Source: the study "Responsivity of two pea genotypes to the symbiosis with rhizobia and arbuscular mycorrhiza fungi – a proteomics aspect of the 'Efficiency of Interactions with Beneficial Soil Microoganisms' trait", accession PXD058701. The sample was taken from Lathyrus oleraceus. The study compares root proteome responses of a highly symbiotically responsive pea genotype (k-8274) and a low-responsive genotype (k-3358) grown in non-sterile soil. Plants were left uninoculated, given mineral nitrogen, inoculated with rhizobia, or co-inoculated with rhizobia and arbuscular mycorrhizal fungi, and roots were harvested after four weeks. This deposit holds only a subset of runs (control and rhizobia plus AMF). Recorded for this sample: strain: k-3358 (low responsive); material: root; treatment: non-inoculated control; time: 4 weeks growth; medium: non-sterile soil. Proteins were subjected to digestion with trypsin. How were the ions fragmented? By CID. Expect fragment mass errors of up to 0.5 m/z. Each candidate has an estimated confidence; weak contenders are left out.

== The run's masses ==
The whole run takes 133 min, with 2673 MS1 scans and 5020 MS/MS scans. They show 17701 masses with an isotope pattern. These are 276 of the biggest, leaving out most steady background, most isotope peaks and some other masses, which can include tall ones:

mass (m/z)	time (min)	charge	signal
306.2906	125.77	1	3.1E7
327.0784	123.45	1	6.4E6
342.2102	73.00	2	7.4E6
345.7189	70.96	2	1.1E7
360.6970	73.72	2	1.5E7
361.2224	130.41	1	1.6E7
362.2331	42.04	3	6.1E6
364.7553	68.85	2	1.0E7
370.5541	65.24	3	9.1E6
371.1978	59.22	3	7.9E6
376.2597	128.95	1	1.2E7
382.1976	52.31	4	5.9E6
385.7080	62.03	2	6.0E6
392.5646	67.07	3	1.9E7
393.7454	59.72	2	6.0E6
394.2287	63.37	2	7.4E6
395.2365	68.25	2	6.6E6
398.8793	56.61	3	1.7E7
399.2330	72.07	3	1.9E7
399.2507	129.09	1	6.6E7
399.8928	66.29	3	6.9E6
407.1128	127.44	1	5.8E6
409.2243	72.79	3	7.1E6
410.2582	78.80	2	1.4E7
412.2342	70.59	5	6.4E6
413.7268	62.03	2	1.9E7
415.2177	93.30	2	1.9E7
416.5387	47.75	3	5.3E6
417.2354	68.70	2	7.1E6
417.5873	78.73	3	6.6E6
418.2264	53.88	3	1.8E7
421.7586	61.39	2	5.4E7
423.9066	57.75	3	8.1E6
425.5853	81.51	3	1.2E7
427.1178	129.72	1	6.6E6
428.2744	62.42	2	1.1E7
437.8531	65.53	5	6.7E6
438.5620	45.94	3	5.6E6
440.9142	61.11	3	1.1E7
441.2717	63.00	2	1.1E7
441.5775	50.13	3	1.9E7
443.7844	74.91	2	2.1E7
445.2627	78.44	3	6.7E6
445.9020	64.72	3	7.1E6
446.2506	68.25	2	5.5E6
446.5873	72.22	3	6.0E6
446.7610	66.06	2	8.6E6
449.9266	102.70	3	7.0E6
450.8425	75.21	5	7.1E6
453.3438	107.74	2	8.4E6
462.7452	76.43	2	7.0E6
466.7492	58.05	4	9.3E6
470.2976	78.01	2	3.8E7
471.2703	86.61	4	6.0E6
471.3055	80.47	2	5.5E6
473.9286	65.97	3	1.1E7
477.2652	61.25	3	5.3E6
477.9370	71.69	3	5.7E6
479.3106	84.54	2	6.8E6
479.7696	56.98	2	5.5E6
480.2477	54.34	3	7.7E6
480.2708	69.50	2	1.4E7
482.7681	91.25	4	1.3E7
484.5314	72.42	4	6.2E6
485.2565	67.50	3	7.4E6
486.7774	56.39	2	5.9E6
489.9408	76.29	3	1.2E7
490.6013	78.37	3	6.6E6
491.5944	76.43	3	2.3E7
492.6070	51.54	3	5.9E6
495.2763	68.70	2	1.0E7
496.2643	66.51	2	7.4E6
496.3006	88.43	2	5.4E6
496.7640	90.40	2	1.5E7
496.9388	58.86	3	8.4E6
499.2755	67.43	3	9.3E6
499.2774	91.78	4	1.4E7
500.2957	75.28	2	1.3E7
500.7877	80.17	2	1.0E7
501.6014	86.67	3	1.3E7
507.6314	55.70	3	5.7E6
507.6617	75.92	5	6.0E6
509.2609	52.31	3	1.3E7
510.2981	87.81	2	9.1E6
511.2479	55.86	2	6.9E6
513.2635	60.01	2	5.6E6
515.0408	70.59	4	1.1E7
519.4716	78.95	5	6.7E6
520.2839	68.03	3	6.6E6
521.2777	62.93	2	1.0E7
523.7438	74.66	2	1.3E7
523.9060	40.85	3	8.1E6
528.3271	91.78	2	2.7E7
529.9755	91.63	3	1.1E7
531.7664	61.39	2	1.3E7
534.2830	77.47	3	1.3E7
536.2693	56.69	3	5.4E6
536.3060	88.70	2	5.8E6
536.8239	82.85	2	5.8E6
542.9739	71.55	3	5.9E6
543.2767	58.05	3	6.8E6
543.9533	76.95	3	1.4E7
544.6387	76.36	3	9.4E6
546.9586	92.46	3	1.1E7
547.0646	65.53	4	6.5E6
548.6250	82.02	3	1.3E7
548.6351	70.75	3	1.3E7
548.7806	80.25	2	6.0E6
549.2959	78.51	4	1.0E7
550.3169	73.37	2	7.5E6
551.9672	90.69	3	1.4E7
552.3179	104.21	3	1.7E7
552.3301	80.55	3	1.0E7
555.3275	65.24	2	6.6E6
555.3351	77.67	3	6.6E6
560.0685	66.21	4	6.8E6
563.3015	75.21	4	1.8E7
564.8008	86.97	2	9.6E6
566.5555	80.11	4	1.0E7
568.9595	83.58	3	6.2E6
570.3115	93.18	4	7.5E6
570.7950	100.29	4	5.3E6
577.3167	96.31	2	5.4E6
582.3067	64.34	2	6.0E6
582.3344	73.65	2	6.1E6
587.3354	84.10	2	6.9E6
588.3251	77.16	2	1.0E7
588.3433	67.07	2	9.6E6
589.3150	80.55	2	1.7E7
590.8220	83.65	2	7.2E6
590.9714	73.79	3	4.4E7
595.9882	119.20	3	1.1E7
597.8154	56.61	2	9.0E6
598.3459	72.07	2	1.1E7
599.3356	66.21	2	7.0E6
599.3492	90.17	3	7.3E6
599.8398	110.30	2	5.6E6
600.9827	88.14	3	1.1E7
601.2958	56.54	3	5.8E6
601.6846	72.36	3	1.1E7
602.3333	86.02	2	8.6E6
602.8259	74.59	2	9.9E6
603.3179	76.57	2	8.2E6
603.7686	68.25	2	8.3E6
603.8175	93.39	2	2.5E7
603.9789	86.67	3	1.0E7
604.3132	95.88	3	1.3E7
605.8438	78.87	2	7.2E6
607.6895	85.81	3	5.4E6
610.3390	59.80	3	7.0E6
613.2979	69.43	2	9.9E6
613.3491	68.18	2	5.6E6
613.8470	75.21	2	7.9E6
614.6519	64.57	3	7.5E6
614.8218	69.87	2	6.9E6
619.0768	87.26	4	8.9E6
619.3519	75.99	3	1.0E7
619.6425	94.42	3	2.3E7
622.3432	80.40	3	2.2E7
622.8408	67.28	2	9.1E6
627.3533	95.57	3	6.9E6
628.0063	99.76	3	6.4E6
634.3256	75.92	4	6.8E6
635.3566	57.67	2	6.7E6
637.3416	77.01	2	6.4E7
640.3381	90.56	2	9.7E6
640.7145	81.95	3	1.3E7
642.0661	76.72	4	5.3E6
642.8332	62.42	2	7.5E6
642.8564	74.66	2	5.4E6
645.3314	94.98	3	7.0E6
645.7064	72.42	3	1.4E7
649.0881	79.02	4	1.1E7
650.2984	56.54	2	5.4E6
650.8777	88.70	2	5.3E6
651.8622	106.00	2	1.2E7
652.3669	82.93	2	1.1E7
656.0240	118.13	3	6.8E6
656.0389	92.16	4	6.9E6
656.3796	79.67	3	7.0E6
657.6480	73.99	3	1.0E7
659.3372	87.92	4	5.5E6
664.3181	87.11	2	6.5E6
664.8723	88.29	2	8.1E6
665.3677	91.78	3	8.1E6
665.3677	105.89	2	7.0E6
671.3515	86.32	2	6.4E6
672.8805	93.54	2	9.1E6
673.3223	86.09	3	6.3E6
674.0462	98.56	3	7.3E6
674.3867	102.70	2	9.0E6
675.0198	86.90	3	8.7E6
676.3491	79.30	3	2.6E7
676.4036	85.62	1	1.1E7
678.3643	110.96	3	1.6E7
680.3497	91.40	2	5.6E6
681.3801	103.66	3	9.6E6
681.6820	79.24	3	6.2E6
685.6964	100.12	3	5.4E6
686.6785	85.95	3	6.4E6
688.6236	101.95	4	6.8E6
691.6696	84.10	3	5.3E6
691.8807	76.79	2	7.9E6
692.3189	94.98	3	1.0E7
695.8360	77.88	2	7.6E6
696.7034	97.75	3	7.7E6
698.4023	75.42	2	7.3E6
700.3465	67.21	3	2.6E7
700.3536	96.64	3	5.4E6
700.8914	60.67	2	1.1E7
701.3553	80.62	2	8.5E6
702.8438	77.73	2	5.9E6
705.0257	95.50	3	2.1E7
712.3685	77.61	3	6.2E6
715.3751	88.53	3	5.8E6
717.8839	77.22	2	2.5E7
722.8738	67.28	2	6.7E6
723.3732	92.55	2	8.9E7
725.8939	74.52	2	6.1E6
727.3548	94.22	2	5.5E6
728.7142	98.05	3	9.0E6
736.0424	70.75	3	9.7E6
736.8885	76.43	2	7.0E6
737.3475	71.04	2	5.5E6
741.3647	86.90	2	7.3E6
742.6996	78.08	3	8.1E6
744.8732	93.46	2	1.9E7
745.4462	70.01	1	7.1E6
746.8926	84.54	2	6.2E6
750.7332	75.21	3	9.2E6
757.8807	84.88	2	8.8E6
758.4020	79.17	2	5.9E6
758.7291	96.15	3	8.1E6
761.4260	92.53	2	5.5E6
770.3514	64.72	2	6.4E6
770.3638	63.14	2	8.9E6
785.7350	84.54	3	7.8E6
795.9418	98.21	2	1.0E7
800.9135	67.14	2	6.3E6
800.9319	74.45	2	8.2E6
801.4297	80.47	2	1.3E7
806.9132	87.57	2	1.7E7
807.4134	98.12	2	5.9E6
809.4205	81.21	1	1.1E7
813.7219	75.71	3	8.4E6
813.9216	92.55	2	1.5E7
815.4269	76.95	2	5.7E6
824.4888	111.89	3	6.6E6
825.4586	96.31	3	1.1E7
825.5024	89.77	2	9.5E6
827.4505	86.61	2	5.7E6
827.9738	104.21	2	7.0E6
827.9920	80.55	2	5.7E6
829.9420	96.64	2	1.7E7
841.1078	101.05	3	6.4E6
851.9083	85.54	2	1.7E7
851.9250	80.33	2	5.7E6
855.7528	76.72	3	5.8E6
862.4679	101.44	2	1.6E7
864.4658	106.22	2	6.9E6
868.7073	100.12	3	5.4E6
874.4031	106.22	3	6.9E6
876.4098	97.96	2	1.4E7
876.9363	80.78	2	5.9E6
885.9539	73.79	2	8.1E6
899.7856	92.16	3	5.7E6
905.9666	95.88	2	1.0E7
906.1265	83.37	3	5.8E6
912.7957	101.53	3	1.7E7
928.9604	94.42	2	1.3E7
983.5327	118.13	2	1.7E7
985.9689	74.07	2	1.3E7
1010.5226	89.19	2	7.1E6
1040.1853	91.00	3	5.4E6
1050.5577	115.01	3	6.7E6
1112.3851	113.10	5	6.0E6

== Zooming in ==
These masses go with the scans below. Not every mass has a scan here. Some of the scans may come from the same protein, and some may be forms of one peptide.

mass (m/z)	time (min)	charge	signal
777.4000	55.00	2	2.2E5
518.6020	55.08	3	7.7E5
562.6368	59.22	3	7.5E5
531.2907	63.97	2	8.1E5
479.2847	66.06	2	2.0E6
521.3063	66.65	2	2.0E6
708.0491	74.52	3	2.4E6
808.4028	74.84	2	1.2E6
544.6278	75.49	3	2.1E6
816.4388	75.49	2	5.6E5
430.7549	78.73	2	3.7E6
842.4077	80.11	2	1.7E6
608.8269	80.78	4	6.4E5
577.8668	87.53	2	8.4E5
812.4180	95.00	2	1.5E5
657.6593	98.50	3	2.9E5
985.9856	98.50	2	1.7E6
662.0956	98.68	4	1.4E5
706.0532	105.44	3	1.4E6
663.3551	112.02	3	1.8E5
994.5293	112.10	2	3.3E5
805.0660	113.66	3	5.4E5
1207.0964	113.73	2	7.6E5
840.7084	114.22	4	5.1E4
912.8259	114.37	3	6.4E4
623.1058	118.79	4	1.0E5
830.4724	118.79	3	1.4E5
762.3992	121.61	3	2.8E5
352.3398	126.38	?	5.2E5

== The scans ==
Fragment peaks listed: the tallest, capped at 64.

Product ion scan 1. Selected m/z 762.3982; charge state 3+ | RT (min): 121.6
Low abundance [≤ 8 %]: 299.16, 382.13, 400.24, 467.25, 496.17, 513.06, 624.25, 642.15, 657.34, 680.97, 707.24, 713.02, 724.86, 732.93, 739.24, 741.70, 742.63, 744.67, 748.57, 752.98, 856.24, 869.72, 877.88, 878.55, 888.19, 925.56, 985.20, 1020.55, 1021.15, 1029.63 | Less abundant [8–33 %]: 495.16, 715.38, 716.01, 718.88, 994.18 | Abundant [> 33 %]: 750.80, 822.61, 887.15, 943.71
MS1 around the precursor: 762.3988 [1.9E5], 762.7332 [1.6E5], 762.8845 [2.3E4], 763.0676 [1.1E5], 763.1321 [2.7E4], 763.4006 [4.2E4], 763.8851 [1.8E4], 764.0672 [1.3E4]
Matched peaks:
m/z 299.16: b3
m/z 382.13: b4-18
m/z 400.24: b4
m/z 495.16: b5-18
m/z 513.06: b5
m/z 642.15: b6
m/z 715.38: y12(2+)
m/z 718.88: y19-18(3+)
m/z 724.86: y19(3+)
m/z 822.61: y14(2+)
m/z 856.24: b8
m/z 877.88: y15-18(2+)
m/z 887.15: y15(2+)
m/z 943.71: y16(2+)
m/z 994.18: y17(2+)
m/z 1020.55: y18-18(2+)
m/z 1029.63: y18(2+)
Top hit: [Acetyl]-ANATLEDVPSVDLMTELLRR [good]

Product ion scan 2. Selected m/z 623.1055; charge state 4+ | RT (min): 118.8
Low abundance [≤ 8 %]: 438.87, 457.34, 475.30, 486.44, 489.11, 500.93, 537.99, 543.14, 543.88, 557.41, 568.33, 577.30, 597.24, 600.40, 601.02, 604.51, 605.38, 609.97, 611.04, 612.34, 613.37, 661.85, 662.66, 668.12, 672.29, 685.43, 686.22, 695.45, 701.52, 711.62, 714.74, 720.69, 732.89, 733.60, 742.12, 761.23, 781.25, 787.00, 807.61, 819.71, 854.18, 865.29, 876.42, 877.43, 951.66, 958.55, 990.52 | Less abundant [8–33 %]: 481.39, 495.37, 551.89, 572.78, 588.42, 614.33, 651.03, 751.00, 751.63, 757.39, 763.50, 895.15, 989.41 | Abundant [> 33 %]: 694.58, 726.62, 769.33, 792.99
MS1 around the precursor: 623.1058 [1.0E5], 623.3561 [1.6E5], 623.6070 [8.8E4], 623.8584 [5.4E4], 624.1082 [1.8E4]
Matched peaks:
m/z 475.30: y4
m/z 495.37: b8(2+)
m/z 551.89: b9(2+)
m/z 588.42: y5
m/z 600.40: y10(2+)
m/z 605.38: b5
m/z 651.03: y11(2+)
m/z 694.58: y12(2+)
m/z 726.62: y18(3+)
m/z 751.00: y13(2+)
m/z 757.39: b13-18(2+)
m/z 769.33: y19(3+)
m/z 792.99: y20(3+)
m/z 876.42: b7
m/z 877.43: b7 iso1
m/z 895.15: b15(2+)
m/z 951.66: b16(2+)
m/z 989.41: b8
m/z 990.52: b8 iso1
Top hit: IAQYERDILSTIKQELLQSLK [firm]

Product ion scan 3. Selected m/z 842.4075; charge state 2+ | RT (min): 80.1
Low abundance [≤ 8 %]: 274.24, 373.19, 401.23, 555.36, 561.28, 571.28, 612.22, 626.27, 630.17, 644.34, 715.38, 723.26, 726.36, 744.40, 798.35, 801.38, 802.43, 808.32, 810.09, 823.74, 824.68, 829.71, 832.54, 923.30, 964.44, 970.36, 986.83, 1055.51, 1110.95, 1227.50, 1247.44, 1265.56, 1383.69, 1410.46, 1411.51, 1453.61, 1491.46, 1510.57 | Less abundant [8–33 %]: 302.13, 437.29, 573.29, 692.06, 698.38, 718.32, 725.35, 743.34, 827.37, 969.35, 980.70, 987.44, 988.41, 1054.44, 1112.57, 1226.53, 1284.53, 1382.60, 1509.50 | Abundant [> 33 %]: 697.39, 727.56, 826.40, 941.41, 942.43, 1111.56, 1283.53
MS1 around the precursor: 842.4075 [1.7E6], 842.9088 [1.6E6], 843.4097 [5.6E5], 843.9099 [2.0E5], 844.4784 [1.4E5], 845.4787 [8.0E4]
Matched peaks:
m/z 302.13: b3
m/z 373.19: a4
m/z 401.23: b4
m/z 437.29: y3
m/z 555.36: b6-18
m/z 573.29: b6
m/z 612.22: b7-18
m/z 630.17: b7
m/z 692.06: y12(2+)
m/z 697.39: y5
m/z 698.38: y5 iso1
m/z 715.38: a8
m/z 718.32: y13-18(2+)
m/z 725.35: b8-18
m/z 727.56: y13(2+)
m/z 743.34: b8
m/z 744.40: b8 iso1
m/z 808.32: y6-18
m/z 826.40: y6
m/z 827.37: y6 iso1
m/z 941.41: y7
m/z 942.43: y7 iso1
m/z 969.35: b10-18
m/z 970.36: b10-18 iso1
m/z 987.44: b10
m/z 988.41: b10 iso1
m/z 1054.44: y8
m/z 1055.51: y8 iso1
m/z 1111.56: y9
m/z 1112.57: y9 iso1
m/z 1226.53: y10
m/z 1227.50: y10 iso1
m/z 1247.44: b12
m/z 1265.56: y11-18
m/z 1283.53: y11
m/z 1284.53: y11 iso1
m/z 1382.60: y12
m/z 1383.69: y12 iso1
m/z 1410.46: b13
m/z 1411.51: b13 iso1
m/z 1453.61: y13
Top hit: VMAVGDGIDEPYYVR [firm]

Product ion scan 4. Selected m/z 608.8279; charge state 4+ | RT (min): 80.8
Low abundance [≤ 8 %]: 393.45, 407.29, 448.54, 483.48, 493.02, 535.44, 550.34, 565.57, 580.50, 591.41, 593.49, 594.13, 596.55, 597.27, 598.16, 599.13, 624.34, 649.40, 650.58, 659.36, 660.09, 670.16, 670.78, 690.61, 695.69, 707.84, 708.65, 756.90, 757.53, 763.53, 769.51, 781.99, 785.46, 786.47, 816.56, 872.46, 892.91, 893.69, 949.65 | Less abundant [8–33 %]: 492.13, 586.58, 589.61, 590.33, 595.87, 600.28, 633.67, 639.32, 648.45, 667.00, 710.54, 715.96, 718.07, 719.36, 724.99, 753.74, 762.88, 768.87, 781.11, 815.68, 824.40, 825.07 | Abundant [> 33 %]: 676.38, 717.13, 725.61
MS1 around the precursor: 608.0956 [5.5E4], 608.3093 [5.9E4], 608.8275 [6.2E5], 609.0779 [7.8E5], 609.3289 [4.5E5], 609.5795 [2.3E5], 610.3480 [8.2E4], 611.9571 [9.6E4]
Matched peaks:
m/z 407.29: y3
m/z 535.44: y4
m/z 595.87: b15(3+)
m/z 633.67: b16(3+)
m/z 648.45: y5
m/z 649.40: y5 iso1
m/z 676.38: b17(3+)
m/z 710.54: y18(3+)
m/z 717.13: b12(2+)
m/z 762.88: b19(3+)
m/z 769.51: y13(2+)
m/z 781.11: b13(2+)
m/z 785.46: y6
m/z 786.47: y6 iso1
m/z 824.40: b14(2+) or y14-18(2+)
m/z 872.46: y7
Top hit: RFPRPLQFSTSDQSHLQFLK [firm]

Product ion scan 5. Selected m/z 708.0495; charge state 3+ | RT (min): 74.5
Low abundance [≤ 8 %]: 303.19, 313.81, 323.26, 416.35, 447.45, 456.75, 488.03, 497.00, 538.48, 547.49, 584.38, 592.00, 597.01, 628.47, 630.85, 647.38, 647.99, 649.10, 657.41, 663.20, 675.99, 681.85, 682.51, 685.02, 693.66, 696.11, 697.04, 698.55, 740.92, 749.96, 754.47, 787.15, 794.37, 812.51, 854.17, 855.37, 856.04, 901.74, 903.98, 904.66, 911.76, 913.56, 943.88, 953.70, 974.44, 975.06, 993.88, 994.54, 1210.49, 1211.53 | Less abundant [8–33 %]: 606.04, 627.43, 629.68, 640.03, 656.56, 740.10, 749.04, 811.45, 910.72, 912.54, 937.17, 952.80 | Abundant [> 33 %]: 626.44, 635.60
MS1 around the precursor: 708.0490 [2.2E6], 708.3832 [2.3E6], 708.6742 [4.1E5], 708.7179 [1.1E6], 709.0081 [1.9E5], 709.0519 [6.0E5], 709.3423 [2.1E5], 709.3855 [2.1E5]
Matched peaks:
m/z 303.19: y2
m/z 416.35: y3
m/z 456.75: y8(2+)
m/z 606.04: b12(2+)
m/z 626.44: y5
m/z 627.43: y5 iso1
m/z 629.68: y18-18(3+) or y18-17(3+)
m/z 635.60: y18(3+)
m/z 647.38: b13-18(2+)
m/z 656.56: b13(2+)
m/z 685.02: b14(2+)
m/z 740.10: b15-18(2+)
m/z 749.04: b15(2+)
m/z 754.47: y6
m/z 811.45: y7
m/z 812.51: y7 iso1
m/z 854.17: b17(2+)
m/z 903.98: y17(2+)
m/z 910.72: b18(2+)
m/z 912.54: y8
m/z 913.56: y8 iso1
m/z 952.80: y18(2+)
m/z 974.44: b19(2+)
m/z 994.54: y9-17
Top hit: FAPPKSPGVDDVTGQPLIQR [firm]

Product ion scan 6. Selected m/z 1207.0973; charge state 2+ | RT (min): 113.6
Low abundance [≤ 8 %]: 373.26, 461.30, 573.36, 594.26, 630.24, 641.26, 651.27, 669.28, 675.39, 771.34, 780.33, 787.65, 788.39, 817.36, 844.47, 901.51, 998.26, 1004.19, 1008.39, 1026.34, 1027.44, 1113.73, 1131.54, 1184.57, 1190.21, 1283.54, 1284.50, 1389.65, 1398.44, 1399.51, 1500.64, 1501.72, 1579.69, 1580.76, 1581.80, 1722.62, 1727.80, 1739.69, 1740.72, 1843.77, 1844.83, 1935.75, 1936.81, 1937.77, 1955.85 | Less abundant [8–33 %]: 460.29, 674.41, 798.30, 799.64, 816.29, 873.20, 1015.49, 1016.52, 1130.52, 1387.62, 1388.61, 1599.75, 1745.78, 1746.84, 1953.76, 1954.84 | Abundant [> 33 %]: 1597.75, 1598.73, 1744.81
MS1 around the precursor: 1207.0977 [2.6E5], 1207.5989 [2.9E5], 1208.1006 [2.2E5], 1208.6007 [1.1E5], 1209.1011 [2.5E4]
Matched peaks:
m/z 373.26: y3
m/z 460.29: y4
m/z 461.30: y4 iso1
m/z 573.36: y5
m/z 641.26: a6
m/z 651.27: b6-18
m/z 669.28: b6
m/z 674.41: y6
m/z 675.39: y6 iso1
m/z 788.39: a7
m/z 798.30: b7-18
m/z 799.64: y15(2+)
m/z 816.29: b7
m/z 817.36: b7 iso1
m/z 844.47: y8
m/z 873.20: y16(2+)
m/z 901.51: y9
m/z 1004.19: y18(2+)
m/z 1008.39: b9-18
m/z 1015.49: y10
m/z 1016.52: y10 iso1
m/z 1026.34: b9
m/z 1027.44: b9 iso1
m/z 1130.52: y11
m/z 1131.54: y11 iso1
m/z 1283.54: b11
m/z 1284.50: b11 iso1
m/z 1387.62: y13
m/z 1388.61: y13 iso1
m/z 1398.44: b12
m/z 1399.51: b12 iso1
m/z 1500.64: y14
m/z 1501.72: y14 iso1
m/z 1579.69: y15-18
m/z 1580.76: y15-17
m/z 1581.80: y15-17 iso1
m/z 1597.75: y15
m/z 1598.73: y15 iso1
m/z 1722.62: b16-17
m/z 1727.80: y16-17
m/z 1739.69: b16
m/z 1740.72: b16 iso1
m/z 1744.81: y16
m/z 1745.78: y16 iso1
m/z 1843.77: y17
m/z 1844.83: y17 iso1
m/z 1935.75: b18-18
m/z 1936.81: b18-17
m/z 1937.77: b18-17 iso1
m/z 1953.76: b18
m/z 1954.84: b18 iso1
Top hit: GEGYYVFPLWADNGGITLSPTR [firm]

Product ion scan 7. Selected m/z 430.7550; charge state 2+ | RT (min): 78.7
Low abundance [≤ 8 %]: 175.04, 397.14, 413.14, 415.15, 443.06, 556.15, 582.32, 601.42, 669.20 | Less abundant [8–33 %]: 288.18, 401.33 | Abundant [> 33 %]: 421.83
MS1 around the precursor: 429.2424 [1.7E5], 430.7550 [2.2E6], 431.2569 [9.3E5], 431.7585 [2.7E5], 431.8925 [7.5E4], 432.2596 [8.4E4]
Matched peaks:
m/z 175.04: y1
m/z 288.18: y2
m/z 401.33: y3
m/z 421.83: p-18(2+)
m/z 443.06: b4-17
m/z 556.15: b5-17
m/z 601.42: y5
m/z 669.20: b6-17
Top hit: QMSLLLR [good]

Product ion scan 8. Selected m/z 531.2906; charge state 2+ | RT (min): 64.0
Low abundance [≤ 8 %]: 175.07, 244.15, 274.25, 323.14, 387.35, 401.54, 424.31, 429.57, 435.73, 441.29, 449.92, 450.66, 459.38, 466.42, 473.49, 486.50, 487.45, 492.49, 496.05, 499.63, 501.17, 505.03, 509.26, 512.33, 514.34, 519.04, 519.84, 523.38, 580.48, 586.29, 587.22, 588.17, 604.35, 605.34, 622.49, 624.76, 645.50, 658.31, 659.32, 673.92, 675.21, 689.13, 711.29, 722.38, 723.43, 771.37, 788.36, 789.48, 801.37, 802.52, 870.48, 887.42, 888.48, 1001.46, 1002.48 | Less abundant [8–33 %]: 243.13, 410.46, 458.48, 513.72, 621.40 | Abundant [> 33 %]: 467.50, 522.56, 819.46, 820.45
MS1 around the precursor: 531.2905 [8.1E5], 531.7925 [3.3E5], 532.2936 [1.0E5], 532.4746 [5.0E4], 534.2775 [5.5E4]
Matched peaks:
m/z 175.07: y1
m/z 243.13: b3
m/z 274.25: y2
m/z 387.35: y3
m/z 410.46: y7(2+)
m/z 424.31: b5-17
m/z 458.48: y4
m/z 459.38: y4 iso1
m/z 467.50: y8(2+)
m/z 522.56: p-18(2+)
m/z 587.22: b6-17
m/z 588.17: b6-17 iso1
m/z 621.40: y5
m/z 622.49: y5 iso1
m/z 658.31: b7-17
m/z 659.32: b7-17 iso1
m/z 722.38: y6
m/z 723.43: y6 iso1
m/z 788.36: b8
m/z 789.48: b8 iso1
m/z 801.37: y7-18
m/z 819.46: y7
m/z 820.45: y7 iso1
m/z 887.42: b9
m/z 888.48: b9 iso1
Top hit: AGNPTYALVR [firm]

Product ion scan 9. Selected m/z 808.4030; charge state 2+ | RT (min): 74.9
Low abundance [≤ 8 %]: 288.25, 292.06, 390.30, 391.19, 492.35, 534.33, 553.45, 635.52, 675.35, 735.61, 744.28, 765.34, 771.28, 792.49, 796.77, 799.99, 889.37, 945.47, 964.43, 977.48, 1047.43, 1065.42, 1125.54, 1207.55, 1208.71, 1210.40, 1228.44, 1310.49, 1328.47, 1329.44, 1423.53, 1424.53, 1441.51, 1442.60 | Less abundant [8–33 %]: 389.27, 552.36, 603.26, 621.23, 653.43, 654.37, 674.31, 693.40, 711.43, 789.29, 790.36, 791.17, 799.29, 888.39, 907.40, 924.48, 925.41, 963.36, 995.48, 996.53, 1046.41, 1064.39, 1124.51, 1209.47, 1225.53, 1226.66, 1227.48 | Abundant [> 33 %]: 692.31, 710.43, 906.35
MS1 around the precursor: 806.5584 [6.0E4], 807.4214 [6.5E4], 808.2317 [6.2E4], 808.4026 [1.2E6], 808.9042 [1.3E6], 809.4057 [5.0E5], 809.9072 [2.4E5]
Matched peaks:
m/z 288.25: y2
m/z 292.06: b3
m/z 389.27: y3
m/z 390.30: y3 iso1
m/z 391.19: b4
m/z 492.35: b5
m/z 534.33: y4-18
m/z 552.36: y4
m/z 553.45: y4 iso1
m/z 603.26: b6-18
m/z 621.23: b6
m/z 653.43: y5
m/z 654.37: y5 iso1
m/z 674.31: b7-18
m/z 675.35: b7-18 iso1
m/z 692.31: b7
m/z 693.40: b7 iso1
m/z 710.43: y6
m/z 711.43: y6 iso1
m/z 744.28: y13(2+)
m/z 789.29: b8-18
m/z 799.29: p-18(2+)
m/z 888.39: b9-18
m/z 906.35: b9
m/z 924.48: y8
m/z 925.41: y8 iso1
m/z 945.47: b10-18
m/z 963.36: b10
m/z 964.43: b10 iso1
m/z 977.48: y9-18
m/z 995.48: y9
m/z 996.53: y9 iso1
m/z 1046.41: b11-18
m/z 1064.39: b11
m/z 1065.42: b11 iso1
m/z 1124.51: y10
m/z 1125.54: y10 iso1
m/z 1207.55: y11-18
m/z 1208.71: y11-18 iso1
m/z 1209.47: b12-18
m/z 1210.40: b12-18 iso1
m/z 1225.53: y11
m/z 1226.66: y11 iso1
m/z 1310.49: b13-18
m/z 1328.47: b13
m/z 1329.44: b13 iso1
m/z 1441.51: b14
m/z 1442.60: b14 iso1
Top hit: GAYVTEADVGTYTIR [firm]

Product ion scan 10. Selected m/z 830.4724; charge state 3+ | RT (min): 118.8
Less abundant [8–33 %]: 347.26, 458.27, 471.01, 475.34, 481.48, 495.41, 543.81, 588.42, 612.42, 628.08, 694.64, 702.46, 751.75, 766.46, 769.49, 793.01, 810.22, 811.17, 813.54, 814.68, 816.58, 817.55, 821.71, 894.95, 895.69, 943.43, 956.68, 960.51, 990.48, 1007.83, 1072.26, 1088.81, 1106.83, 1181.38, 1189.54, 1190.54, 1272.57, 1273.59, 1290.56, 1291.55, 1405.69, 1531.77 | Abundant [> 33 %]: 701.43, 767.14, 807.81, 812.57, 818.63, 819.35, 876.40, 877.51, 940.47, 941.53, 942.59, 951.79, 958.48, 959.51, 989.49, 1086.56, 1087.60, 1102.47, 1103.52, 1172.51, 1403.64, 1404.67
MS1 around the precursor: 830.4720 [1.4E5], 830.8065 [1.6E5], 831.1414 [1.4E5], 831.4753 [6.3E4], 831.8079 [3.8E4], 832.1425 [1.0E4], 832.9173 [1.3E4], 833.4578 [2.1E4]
The same neutral mass as scan 2, at another charge and at about the same time. Recurring here: that scan's b8, b8(2+), b15(2+), b16(2+), y4, y5, y12(2+) and y20(3+).
Matched peaks:
m/z 347.26: y3
m/z 458.27: y4-17 or b4-18
m/z 475.34: y4
m/z 495.41: b8(2+)
m/z 543.81: y9(2+)
m/z 588.42: y5
m/z 694.64: y12(2+)
m/z 701.43: y6
m/z 766.46: b13(2+)
m/z 793.01: y20(3+)
m/z 807.81: y14(2+)
m/z 876.40: b7
m/z 877.51: b7 iso1
m/z 894.95: b15(2+)
m/z 940.47: y8-18
m/z 951.79: b16(2+)
m/z 958.48: y8
m/z 959.51: y8 iso1
m/z 989.49: b8
m/z 990.48: b8 iso1
m/z 1007.83: y17(2+) or b17(2+)
m/z 1072.26: b18(2+)
m/z 1086.56: y9
m/z 1087.60: y9 iso1
m/z 1102.47: b9
m/z 1103.52: b9 iso1
m/z 1172.51: b20(2+)
m/z 1189.54: b10
m/z 1190.54: b10 iso1
m/z 1272.57: b11-18
m/z 1273.59: b11-18 iso1
m/z 1290.56: b11
m/z 1291.55: b11 iso1
m/z 1403.64: b12
m/z 1404.67: b12 iso1
m/z 1531.77: b13
Top hit: IAQYERDILSTIKQELLQSLK [firm]

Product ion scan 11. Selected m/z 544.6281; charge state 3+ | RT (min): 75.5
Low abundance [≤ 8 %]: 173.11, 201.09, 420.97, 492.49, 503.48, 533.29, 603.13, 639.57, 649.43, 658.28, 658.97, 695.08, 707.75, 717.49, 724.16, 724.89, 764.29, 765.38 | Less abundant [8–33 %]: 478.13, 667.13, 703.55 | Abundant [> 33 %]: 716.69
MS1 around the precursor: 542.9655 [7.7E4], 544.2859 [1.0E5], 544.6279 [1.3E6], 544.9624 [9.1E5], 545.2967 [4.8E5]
Matched peaks:
m/z 173.11: a2
m/z 201.09: b2
m/z 478.13: y12(3+)
m/z 603.13: y10(2+)
m/z 667.13: y11(2+)
m/z 716.69: y12(2+)
m/z 764.29: y6
m/z 765.38: y6 iso1
Top hit: TVVQAQKLDEMLEK [good]

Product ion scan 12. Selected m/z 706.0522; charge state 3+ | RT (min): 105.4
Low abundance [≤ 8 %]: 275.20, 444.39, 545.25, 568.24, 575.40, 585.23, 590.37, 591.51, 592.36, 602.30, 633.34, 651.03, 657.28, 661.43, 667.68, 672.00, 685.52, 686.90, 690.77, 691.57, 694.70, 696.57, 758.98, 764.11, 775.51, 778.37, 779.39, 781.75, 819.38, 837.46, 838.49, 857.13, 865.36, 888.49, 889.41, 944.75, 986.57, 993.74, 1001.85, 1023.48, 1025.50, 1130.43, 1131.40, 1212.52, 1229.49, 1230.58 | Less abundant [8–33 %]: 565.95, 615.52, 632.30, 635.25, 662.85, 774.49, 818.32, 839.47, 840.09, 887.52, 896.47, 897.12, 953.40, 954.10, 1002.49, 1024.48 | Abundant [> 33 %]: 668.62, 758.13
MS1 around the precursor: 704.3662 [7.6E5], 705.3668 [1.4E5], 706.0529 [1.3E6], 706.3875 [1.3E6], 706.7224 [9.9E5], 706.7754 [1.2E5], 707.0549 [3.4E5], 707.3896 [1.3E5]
Matched peaks:
m/z 275.20: y2
m/z 565.95: b10(2+)
m/z 590.37: y4
m/z 591.51: y4 iso1
m/z 602.30: b5
m/z 615.52: y10(2+) or b11(2+)
m/z 651.03: y11(2+)
m/z 668.62: y17(3+)
m/z 672.00: b12(2+)
m/z 685.52: y5-18
m/z 758.13: y13(2+)
m/z 764.11: b14(2+)
m/z 774.49: y6
m/z 775.51: y6 iso1
m/z 839.47: y14(2+)
m/z 857.13: b15(2+)
m/z 887.52: y7 or b8
m/z 896.47: y15(2+)
m/z 953.40: y16(2+)
m/z 986.57: y8
m/z 1002.49: y17(2+)
Top hit: LPNNYLTANEVIALWEKK [firm]

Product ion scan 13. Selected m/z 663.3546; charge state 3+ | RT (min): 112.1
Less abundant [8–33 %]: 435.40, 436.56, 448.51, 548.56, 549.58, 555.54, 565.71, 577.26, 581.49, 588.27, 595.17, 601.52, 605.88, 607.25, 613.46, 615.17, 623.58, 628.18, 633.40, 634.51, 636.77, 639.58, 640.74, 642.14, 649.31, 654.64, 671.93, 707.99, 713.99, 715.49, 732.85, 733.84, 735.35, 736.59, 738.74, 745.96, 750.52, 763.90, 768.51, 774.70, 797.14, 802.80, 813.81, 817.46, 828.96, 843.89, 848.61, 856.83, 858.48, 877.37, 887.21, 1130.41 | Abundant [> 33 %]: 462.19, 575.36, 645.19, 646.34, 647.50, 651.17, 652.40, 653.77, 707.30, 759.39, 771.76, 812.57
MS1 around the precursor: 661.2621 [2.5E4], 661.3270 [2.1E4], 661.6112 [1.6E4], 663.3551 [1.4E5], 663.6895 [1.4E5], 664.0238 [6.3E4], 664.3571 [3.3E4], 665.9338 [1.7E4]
Relative to scan 12, this peptide measures about 128.09 Da lighter. The peaks in common include scan 12's b10(2+), b12(2+), b14(2+) and b15(2+). Moved by the same mass: that scan's y4 to 462.19 (y3 here), y8 to 858.48 (y7 here).
Matched peaks:
m/z 462.19: y3
m/z 565.71: b10(2+)
m/z 575.36: y4
m/z 671.93: b12(2+)
m/z 707.30: b13(2+)
m/z 715.49: b6
m/z 759.39: y6
m/z 763.90: b14(2+)
m/z 856.83: b15(2+)
m/z 858.48: y7
m/z 1130.41: b10
Top hit: LPNNYLTANEVIALWEK [good]

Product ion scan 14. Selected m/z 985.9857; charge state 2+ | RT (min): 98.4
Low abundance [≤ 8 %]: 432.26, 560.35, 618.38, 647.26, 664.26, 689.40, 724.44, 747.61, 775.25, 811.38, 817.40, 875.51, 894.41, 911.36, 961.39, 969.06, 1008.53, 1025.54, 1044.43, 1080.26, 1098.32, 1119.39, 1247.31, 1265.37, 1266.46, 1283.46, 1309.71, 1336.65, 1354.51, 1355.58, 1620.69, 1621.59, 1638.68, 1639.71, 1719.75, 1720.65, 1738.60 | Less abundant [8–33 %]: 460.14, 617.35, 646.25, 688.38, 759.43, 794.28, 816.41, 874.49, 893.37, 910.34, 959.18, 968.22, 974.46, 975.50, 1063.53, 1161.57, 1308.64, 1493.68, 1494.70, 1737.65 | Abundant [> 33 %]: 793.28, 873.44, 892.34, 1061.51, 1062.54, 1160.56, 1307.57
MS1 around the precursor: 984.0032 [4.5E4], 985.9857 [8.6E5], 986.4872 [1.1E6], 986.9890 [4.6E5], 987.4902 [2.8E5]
Matched peaks:
m/z 460.14: b5-18
m/z 560.35: y5
m/z 617.35: y6
m/z 618.38: y6 iso1
m/z 646.25: b6-18
m/z 647.26: b6-18 iso1
m/z 664.26: b6
m/z 688.38: y7
m/z 689.40: y7 iso1
m/z 759.43: y8
m/z 793.28: b7-18
m/z 794.28: b7-18 iso1
m/z 811.38: b7
m/z 816.41: y9
m/z 817.40: y9 iso1
m/z 873.44: y10
m/z 874.49: y10 iso1
m/z 892.34: b8-18
m/z 893.37: b8-18 iso1
m/z 910.34: b8
m/z 911.36: b8 iso1
m/z 974.46: y11
m/z 975.50: y11 iso1
m/z 1044.43: y12-17
m/z 1061.51: y12
m/z 1062.54: y12 iso1
m/z 1098.32: b10
m/z 1160.56: y13
m/z 1161.57: y13 iso1
m/z 1283.46: b13
m/z 1307.57: y14
m/z 1308.64: y14 iso1
m/z 1336.65: b14-18
m/z 1354.51: b14
m/z 1355.58: b14 iso1
m/z 1493.68: y15
m/z 1494.70: y15 iso1
m/z 1620.69: b17-18
m/z 1638.68: b17
m/z 1639.71: b17 iso1
m/z 1719.75: b18-18
m/z 1737.65: b18
m/z 1738.60: b18 iso1
Top hit: EGSGFWFVSTGGAAGNLVSK [firm]

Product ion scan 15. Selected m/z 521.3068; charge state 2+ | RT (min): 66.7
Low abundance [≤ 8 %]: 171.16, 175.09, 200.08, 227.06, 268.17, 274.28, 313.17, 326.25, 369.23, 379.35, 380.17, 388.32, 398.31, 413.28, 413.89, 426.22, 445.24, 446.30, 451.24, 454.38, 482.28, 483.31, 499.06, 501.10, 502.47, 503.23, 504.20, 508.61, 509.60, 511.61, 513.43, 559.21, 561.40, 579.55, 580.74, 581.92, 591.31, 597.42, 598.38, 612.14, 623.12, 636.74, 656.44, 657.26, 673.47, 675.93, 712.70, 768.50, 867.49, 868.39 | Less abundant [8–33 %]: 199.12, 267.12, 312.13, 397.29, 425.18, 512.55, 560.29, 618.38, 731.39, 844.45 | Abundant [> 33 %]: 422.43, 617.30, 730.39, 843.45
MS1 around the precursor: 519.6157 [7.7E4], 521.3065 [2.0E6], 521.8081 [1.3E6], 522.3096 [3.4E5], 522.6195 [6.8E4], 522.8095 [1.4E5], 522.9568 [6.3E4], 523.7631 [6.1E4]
Matched peaks:
m/z 171.16: a2
m/z 175.09: y1
m/z 199.12: b2
m/z 312.13: b3
m/z 397.29: a4
m/z 422.43: y8(2+)
m/z 425.18: b4
m/z 426.22: b4 iso1
m/z 445.24: y4
m/z 446.30: y4 iso1
m/z 482.28: b5
m/z 483.31: b5 iso1
m/z 512.55: p-18(2+)
m/z 560.29: y5
m/z 561.40: y5 iso1
m/z 597.42: b6
m/z 598.38: b6 iso1
m/z 617.30: y6
m/z 618.38: y6 iso1
m/z 730.39: y7
m/z 731.39: y7 iso1
m/z 843.45: y8
m/z 844.45: y8 iso1
m/z 867.49: b9
Top hit: VVILGDGNVR [firm]

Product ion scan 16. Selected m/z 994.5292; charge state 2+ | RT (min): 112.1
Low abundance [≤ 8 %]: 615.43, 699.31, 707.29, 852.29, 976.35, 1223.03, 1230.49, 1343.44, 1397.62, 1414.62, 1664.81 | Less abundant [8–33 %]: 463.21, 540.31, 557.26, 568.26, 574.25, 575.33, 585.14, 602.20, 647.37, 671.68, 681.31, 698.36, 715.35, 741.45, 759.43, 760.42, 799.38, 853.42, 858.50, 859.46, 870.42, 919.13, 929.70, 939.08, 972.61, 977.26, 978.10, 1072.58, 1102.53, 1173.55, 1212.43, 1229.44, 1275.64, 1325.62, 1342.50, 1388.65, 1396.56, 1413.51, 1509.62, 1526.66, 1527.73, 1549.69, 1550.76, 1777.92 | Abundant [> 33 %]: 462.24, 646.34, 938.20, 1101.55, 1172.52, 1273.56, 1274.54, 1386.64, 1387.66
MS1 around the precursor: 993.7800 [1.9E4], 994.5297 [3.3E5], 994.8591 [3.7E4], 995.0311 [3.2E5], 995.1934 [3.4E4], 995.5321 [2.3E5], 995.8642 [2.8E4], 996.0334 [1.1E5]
Same neutral mass as scan 13, at another charge and at about the same time. The peaks in common include that scan's b6, y3, y4, y6 and y7.
Matched peaks:
m/z 462.24: y3
m/z 463.21: y3 iso1
m/z 557.26: y4-18
m/z 574.25: a5
m/z 575.33: y4
m/z 585.14: b5-17
m/z 602.20: b5
m/z 646.34: y5
m/z 647.37: y5 iso1
m/z 698.36: b6-17
m/z 699.31: b6-17 iso1
m/z 715.35: b6
m/z 741.45: y6-18
m/z 759.43: y6
m/z 760.42: y6 iso1
m/z 799.38: b7-17
m/z 858.50: y7
m/z 859.46: y7 iso1
m/z 870.42: b8-17
m/z 938.20: y16(2+)
m/z 1101.55: y9
m/z 1102.53: y9 iso1
m/z 1172.52: y10
m/z 1173.55: y10 iso1
m/z 1212.43: b11-17
m/z 1229.44: b11
m/z 1230.49: b11 iso1
m/z 1273.56: y11
m/z 1274.54: y11 iso1
m/z 1325.62: b12-17
m/z 1342.50: b12
m/z 1343.44: b12 iso1
m/z 1386.64: y12
m/z 1387.66: y12 iso1
m/z 1396.56: b13-17
m/z 1397.62: b13-17 iso1
m/z 1413.51: b13
m/z 1414.62: b13 iso1
m/z 1509.62: b14-17
m/z 1526.66: b14
m/z 1527.73: b14 iso1
m/z 1549.69: y13
m/z 1550.76: y13 iso1
m/z 1777.92: y15
Top hit: LPNNYLTANEVIALWEK [firm]

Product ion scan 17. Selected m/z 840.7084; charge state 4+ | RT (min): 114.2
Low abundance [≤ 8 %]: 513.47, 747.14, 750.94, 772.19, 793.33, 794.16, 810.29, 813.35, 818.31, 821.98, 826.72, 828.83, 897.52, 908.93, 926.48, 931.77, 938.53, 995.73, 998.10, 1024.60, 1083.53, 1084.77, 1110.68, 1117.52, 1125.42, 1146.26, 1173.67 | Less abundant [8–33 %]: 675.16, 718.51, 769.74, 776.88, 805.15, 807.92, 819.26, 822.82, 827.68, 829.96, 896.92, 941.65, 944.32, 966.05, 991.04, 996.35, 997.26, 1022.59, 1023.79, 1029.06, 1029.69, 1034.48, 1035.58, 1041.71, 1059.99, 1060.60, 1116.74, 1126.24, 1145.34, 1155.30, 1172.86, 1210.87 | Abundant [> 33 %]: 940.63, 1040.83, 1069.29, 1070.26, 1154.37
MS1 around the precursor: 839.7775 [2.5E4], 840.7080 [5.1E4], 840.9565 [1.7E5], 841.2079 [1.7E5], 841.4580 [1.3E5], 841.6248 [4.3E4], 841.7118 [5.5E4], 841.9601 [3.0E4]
Matched peaks: nothing assigned
Top hit: not identified

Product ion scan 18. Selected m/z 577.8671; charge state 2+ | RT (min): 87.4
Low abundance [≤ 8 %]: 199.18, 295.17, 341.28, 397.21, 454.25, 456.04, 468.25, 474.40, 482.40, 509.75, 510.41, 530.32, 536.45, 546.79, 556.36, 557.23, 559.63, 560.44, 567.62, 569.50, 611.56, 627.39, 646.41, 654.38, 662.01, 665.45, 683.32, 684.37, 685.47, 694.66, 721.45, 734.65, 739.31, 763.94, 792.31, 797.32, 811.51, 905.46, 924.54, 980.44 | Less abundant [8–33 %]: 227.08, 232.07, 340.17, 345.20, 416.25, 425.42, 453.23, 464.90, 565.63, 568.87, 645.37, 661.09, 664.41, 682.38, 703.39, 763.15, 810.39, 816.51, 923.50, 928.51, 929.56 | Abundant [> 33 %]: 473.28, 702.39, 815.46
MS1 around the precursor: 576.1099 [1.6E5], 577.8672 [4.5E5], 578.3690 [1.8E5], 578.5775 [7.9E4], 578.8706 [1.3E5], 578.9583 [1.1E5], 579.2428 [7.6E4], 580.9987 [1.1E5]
Matched peaks:
m/z 199.18: a2
m/z 227.08: b2
m/z 232.07: y2
m/z 340.17: b3
m/z 345.20: y3
m/z 416.25: y4
m/z 453.23: b4
m/z 454.25: b4 iso1
m/z 464.90: y10(2+)
m/z 473.28: y5
m/z 474.40: y5 iso1
m/z 482.40: a5
m/z 510.41: b5
m/z 556.36: y6-18
m/z 568.87: p-18(2+)
m/z 627.39: y7-18
m/z 645.37: y7
m/z 646.41: y7 iso1
m/z 654.38: a7
m/z 664.41: b7-18
m/z 665.45: b7-18 iso1
m/z 682.38: b7
m/z 683.32: b7 iso1
m/z 684.37: y8-18
m/z 685.47: y8-18 iso1
m/z 702.39: y8
m/z 703.39: y8 iso1
m/z 721.45: b8-18
m/z 797.32: y9-18
m/z 810.39: b9
m/z 811.51: b9 iso1
m/z 815.46: y9
m/z 816.51: y9 iso1
m/z 905.46: b10-18
m/z 923.50: b10
m/z 924.54: b10 iso1
m/z 928.51: y10
m/z 929.56: y10 iso1
Top hit: ILILGATGAIGR [firm]

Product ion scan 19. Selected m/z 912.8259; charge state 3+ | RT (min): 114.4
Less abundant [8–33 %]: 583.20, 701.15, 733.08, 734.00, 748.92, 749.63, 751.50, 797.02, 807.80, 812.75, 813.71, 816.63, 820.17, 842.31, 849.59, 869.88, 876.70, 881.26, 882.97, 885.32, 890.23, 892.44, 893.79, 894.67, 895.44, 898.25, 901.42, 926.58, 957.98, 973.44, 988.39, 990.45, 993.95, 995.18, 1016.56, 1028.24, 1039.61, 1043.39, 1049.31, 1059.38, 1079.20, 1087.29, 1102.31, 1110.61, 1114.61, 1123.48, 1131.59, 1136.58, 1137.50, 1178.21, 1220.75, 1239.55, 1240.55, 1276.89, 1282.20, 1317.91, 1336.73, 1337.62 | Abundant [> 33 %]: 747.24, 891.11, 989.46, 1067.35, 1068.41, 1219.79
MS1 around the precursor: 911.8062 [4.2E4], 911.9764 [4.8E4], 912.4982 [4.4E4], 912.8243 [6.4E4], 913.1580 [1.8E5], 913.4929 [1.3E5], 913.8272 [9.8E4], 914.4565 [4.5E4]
Matched peaks: nothing assigned
Top hit: unassigned

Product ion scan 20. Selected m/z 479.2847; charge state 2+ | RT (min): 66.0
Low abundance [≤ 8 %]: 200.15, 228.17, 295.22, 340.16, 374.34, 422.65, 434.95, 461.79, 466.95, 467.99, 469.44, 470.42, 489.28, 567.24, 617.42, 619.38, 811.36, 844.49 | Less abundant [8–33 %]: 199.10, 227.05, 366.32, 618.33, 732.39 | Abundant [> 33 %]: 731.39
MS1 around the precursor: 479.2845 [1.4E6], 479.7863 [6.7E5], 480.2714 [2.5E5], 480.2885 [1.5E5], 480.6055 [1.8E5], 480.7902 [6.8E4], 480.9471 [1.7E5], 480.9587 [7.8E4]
Matched peaks:
m/z 199.10: a2
m/z 227.05: b2
m/z 340.16: b3
m/z 366.32: y6(2+)
m/z 469.44: b4
m/z 470.42: p-18(2+)
m/z 489.28: y4
m/z 618.33: y5
m/z 619.38: y5 iso1
m/z 731.39: y6
m/z 732.39: y6 iso1
m/z 811.36: b7
Top hit: LLIEDQVK [firm]

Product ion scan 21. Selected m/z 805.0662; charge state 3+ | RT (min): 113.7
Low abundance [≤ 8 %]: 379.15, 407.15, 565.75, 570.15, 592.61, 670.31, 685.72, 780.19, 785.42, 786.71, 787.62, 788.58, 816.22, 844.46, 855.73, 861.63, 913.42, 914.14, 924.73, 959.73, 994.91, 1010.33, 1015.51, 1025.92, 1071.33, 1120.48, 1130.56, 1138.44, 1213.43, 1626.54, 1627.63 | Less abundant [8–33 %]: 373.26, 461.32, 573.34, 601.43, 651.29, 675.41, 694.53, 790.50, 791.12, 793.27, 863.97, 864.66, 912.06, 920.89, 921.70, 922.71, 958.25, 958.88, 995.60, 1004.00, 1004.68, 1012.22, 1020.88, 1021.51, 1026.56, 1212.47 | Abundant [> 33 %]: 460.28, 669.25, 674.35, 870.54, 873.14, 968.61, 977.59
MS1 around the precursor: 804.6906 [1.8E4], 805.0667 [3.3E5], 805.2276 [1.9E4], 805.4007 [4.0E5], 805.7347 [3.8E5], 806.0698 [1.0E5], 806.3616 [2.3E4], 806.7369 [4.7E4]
The same neutral mass as scan 6, in a different charge state and at about the same time. Recurring here: scan 6's y4, y5, y6, y8, y10, y11, y16(2+) and y18(2+).
Matched peaks:
m/z 373.26: y3
m/z 379.15: a4
m/z 407.15: b4
m/z 460.28: y4
m/z 461.32: y4 iso1
m/z 565.75: y11(2+)
m/z 570.15: b5
m/z 573.34: y5
m/z 601.43: y12(2+)
m/z 651.29: b6-18
m/z 669.25: b6
m/z 670.31: b6 iso1
m/z 674.35: y6
m/z 675.41: y6 iso1
m/z 694.53: y13(2+)
m/z 785.42: b14(2+)
m/z 790.50: y15-18(2+)
m/z 816.22: b7
m/z 844.46: y8
m/z 861.63: b16-18(2+)
m/z 863.97: y16-18(2+)
m/z 870.54: b16(2+)
m/z 873.14: y16(2+)
m/z 912.06: b17-18(2+)
m/z 913.42: b8
m/z 920.89: b17(2+)
m/z 922.71: y17(2+)
m/z 968.61: b18-18(2+)
m/z 977.59: b18(2+)
m/z 1004.00: y18(2+)
m/z 1012.22: b19-18(2+)
m/z 1015.51: y10
m/z 1020.88: b19(2+)
m/z 1026.56: b9
m/z 1130.56: y11
m/z 1212.47: b10
m/z 1213.43: b10 iso1
Top hit: GEGYYVFPLWADNGGITLSPTR [firm]

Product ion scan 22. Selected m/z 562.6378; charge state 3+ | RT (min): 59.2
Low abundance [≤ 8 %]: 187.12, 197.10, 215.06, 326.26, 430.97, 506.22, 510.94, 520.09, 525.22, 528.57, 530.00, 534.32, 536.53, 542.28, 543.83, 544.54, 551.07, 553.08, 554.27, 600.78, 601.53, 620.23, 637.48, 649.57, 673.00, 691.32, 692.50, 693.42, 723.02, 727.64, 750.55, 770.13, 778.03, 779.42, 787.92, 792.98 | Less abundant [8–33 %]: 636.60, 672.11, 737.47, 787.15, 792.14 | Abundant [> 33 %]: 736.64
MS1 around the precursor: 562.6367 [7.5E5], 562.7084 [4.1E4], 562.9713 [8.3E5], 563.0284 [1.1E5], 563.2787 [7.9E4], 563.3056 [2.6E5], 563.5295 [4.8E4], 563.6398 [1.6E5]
Matched peaks:
m/z 215.06: b2
m/z 430.97: y7(2+)
m/z 528.57: b10(2+)
m/z 543.83: y9(2+)
m/z 600.78: y10(2+)
m/z 636.60: y11(2+)
m/z 672.11: y12(2+)
m/z 736.64: y13(2+)
m/z 787.15: y14(2+)
Top hit: LTEAANPETKEELLK [firm]

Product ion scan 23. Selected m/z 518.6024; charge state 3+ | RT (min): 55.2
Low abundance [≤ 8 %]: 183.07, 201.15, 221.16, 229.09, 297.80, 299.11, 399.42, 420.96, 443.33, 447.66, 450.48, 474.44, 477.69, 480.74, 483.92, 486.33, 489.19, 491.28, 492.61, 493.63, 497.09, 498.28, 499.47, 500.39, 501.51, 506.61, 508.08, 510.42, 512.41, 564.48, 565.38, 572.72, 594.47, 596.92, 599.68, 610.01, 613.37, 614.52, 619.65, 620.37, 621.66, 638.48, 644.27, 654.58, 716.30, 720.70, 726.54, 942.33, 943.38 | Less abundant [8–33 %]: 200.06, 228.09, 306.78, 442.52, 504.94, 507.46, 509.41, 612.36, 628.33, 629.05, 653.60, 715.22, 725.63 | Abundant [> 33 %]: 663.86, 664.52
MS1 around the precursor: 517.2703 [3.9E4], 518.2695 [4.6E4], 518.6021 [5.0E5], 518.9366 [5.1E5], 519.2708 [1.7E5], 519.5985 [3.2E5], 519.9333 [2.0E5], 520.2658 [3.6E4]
Matched peaks:
m/z 200.06: a2
m/z 228.09: b2
m/z 299.11: b3
m/z 306.78: y5(2+)
m/z 450.48: y8(2+)
m/z 564.48: y10(2+)
m/z 612.36: y5
m/z 613.37: y5 iso1
m/z 628.33: y11(2+)
m/z 663.86: y12(2+)
m/z 942.33: b9
m/z 943.38: b9 iso1
Top hit: NLAQIDATDPPRDK [firm]

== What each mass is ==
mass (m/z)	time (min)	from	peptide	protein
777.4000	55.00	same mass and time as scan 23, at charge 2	NLAQIDATDPPRDK	IFR
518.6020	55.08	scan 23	NLAQIDATDPPRDK	IFR
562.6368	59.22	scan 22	LTEAANPETKEELLK	IFR
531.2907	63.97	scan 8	AGNPTYALVR	IFR
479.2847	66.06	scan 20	LLIEDQVK	IFR
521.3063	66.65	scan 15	VVILGDGNVR	IFR
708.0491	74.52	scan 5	FAPPKSPGVDDVTGQPLIQR	adenylate kinase (A0A9D5AS10)
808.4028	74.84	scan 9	GAYVTEADVGTYTIR	IFR
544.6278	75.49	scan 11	TVVQAQKLDEMLEK	adenylate kinase (A0A9D5AS10)
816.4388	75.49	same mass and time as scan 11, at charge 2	TVVQAQKLDEMLEK	adenylate kinase (A0A9D5AS10)
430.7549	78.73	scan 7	QMSLLLR	ATPA
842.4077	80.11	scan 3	VMAVGDGIDEPYYVR	Uncharacterized protein (A0A9D5ADD6)
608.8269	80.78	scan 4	RFPRPLQFSTSDQSHLQFLK	E1 ubiquitin-activating enzyme (A0A9D4YDA1)
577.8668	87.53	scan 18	ILILGATGAIGR	IFR
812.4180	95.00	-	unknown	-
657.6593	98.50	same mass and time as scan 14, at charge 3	EGSGFWFVSTGGAAGNLVSK	Uncharacterized protein (A0A9D5ADD6)
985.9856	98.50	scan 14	EGSGFWFVSTGGAAGNLVSK	Uncharacterized protein (A0A9D5ADD6)
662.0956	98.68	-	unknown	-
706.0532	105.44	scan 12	LPNNYLTANEVIALWEKK	IFR
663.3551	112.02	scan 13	LPNNYLTANEVIALWEK	IFR
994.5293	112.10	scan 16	LPNNYLTANEVIALWEK	IFR
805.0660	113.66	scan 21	GEGYYVFPLWADNGGITLSPTR	Uncharacterized protein (A0A9D5ADD6)
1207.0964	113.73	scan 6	GEGYYVFPLWADNGGITLSPTR	Uncharacterized protein (A0A9D5ADD6)
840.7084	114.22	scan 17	unknown	-
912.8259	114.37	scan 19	unknown	-
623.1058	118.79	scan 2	IAQYERDILSTIKQELLQSLK	ATPA
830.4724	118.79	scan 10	IAQYERDILSTIKQELLQSLK	ATPA
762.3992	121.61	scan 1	[Acetyl]-ANATLEDVPSVDLMTELLRR	adenylate kinase (A0A9D5AS10)
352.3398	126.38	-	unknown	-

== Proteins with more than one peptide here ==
- Scans 1, 5 and 11: 3 peptides of adenylate kinase (KIW84_042018, A0A9D5AS10). These scans cover residues 2-21, 118-131 and 170-189 of its 243 residues.
- Scans 2, 7 and 10: 2 peptides of ATP synthase subunit alpha, mitochondrial (ATPA, P05493). These scans cover residues 283-289 and 464-484 of its 507 residues.
- Scans 3, 6, 14 and 21: 3 peptides of Uncharacterized protein (KIW84_051073, A0A9D5ADD6). These scans cover residues 41-62, 119-138 and 180-194 of its 208 residues.
- Scans 8, 9, 12, 13, 15, 16, 18, 20, 22 and 23: 9 peptides of Isoflavone reductase (IFR, P52576). These scans cover residues 7-18, 27-36, 47-61, 98-105, 173-211 and 227-244 of its 318 residues.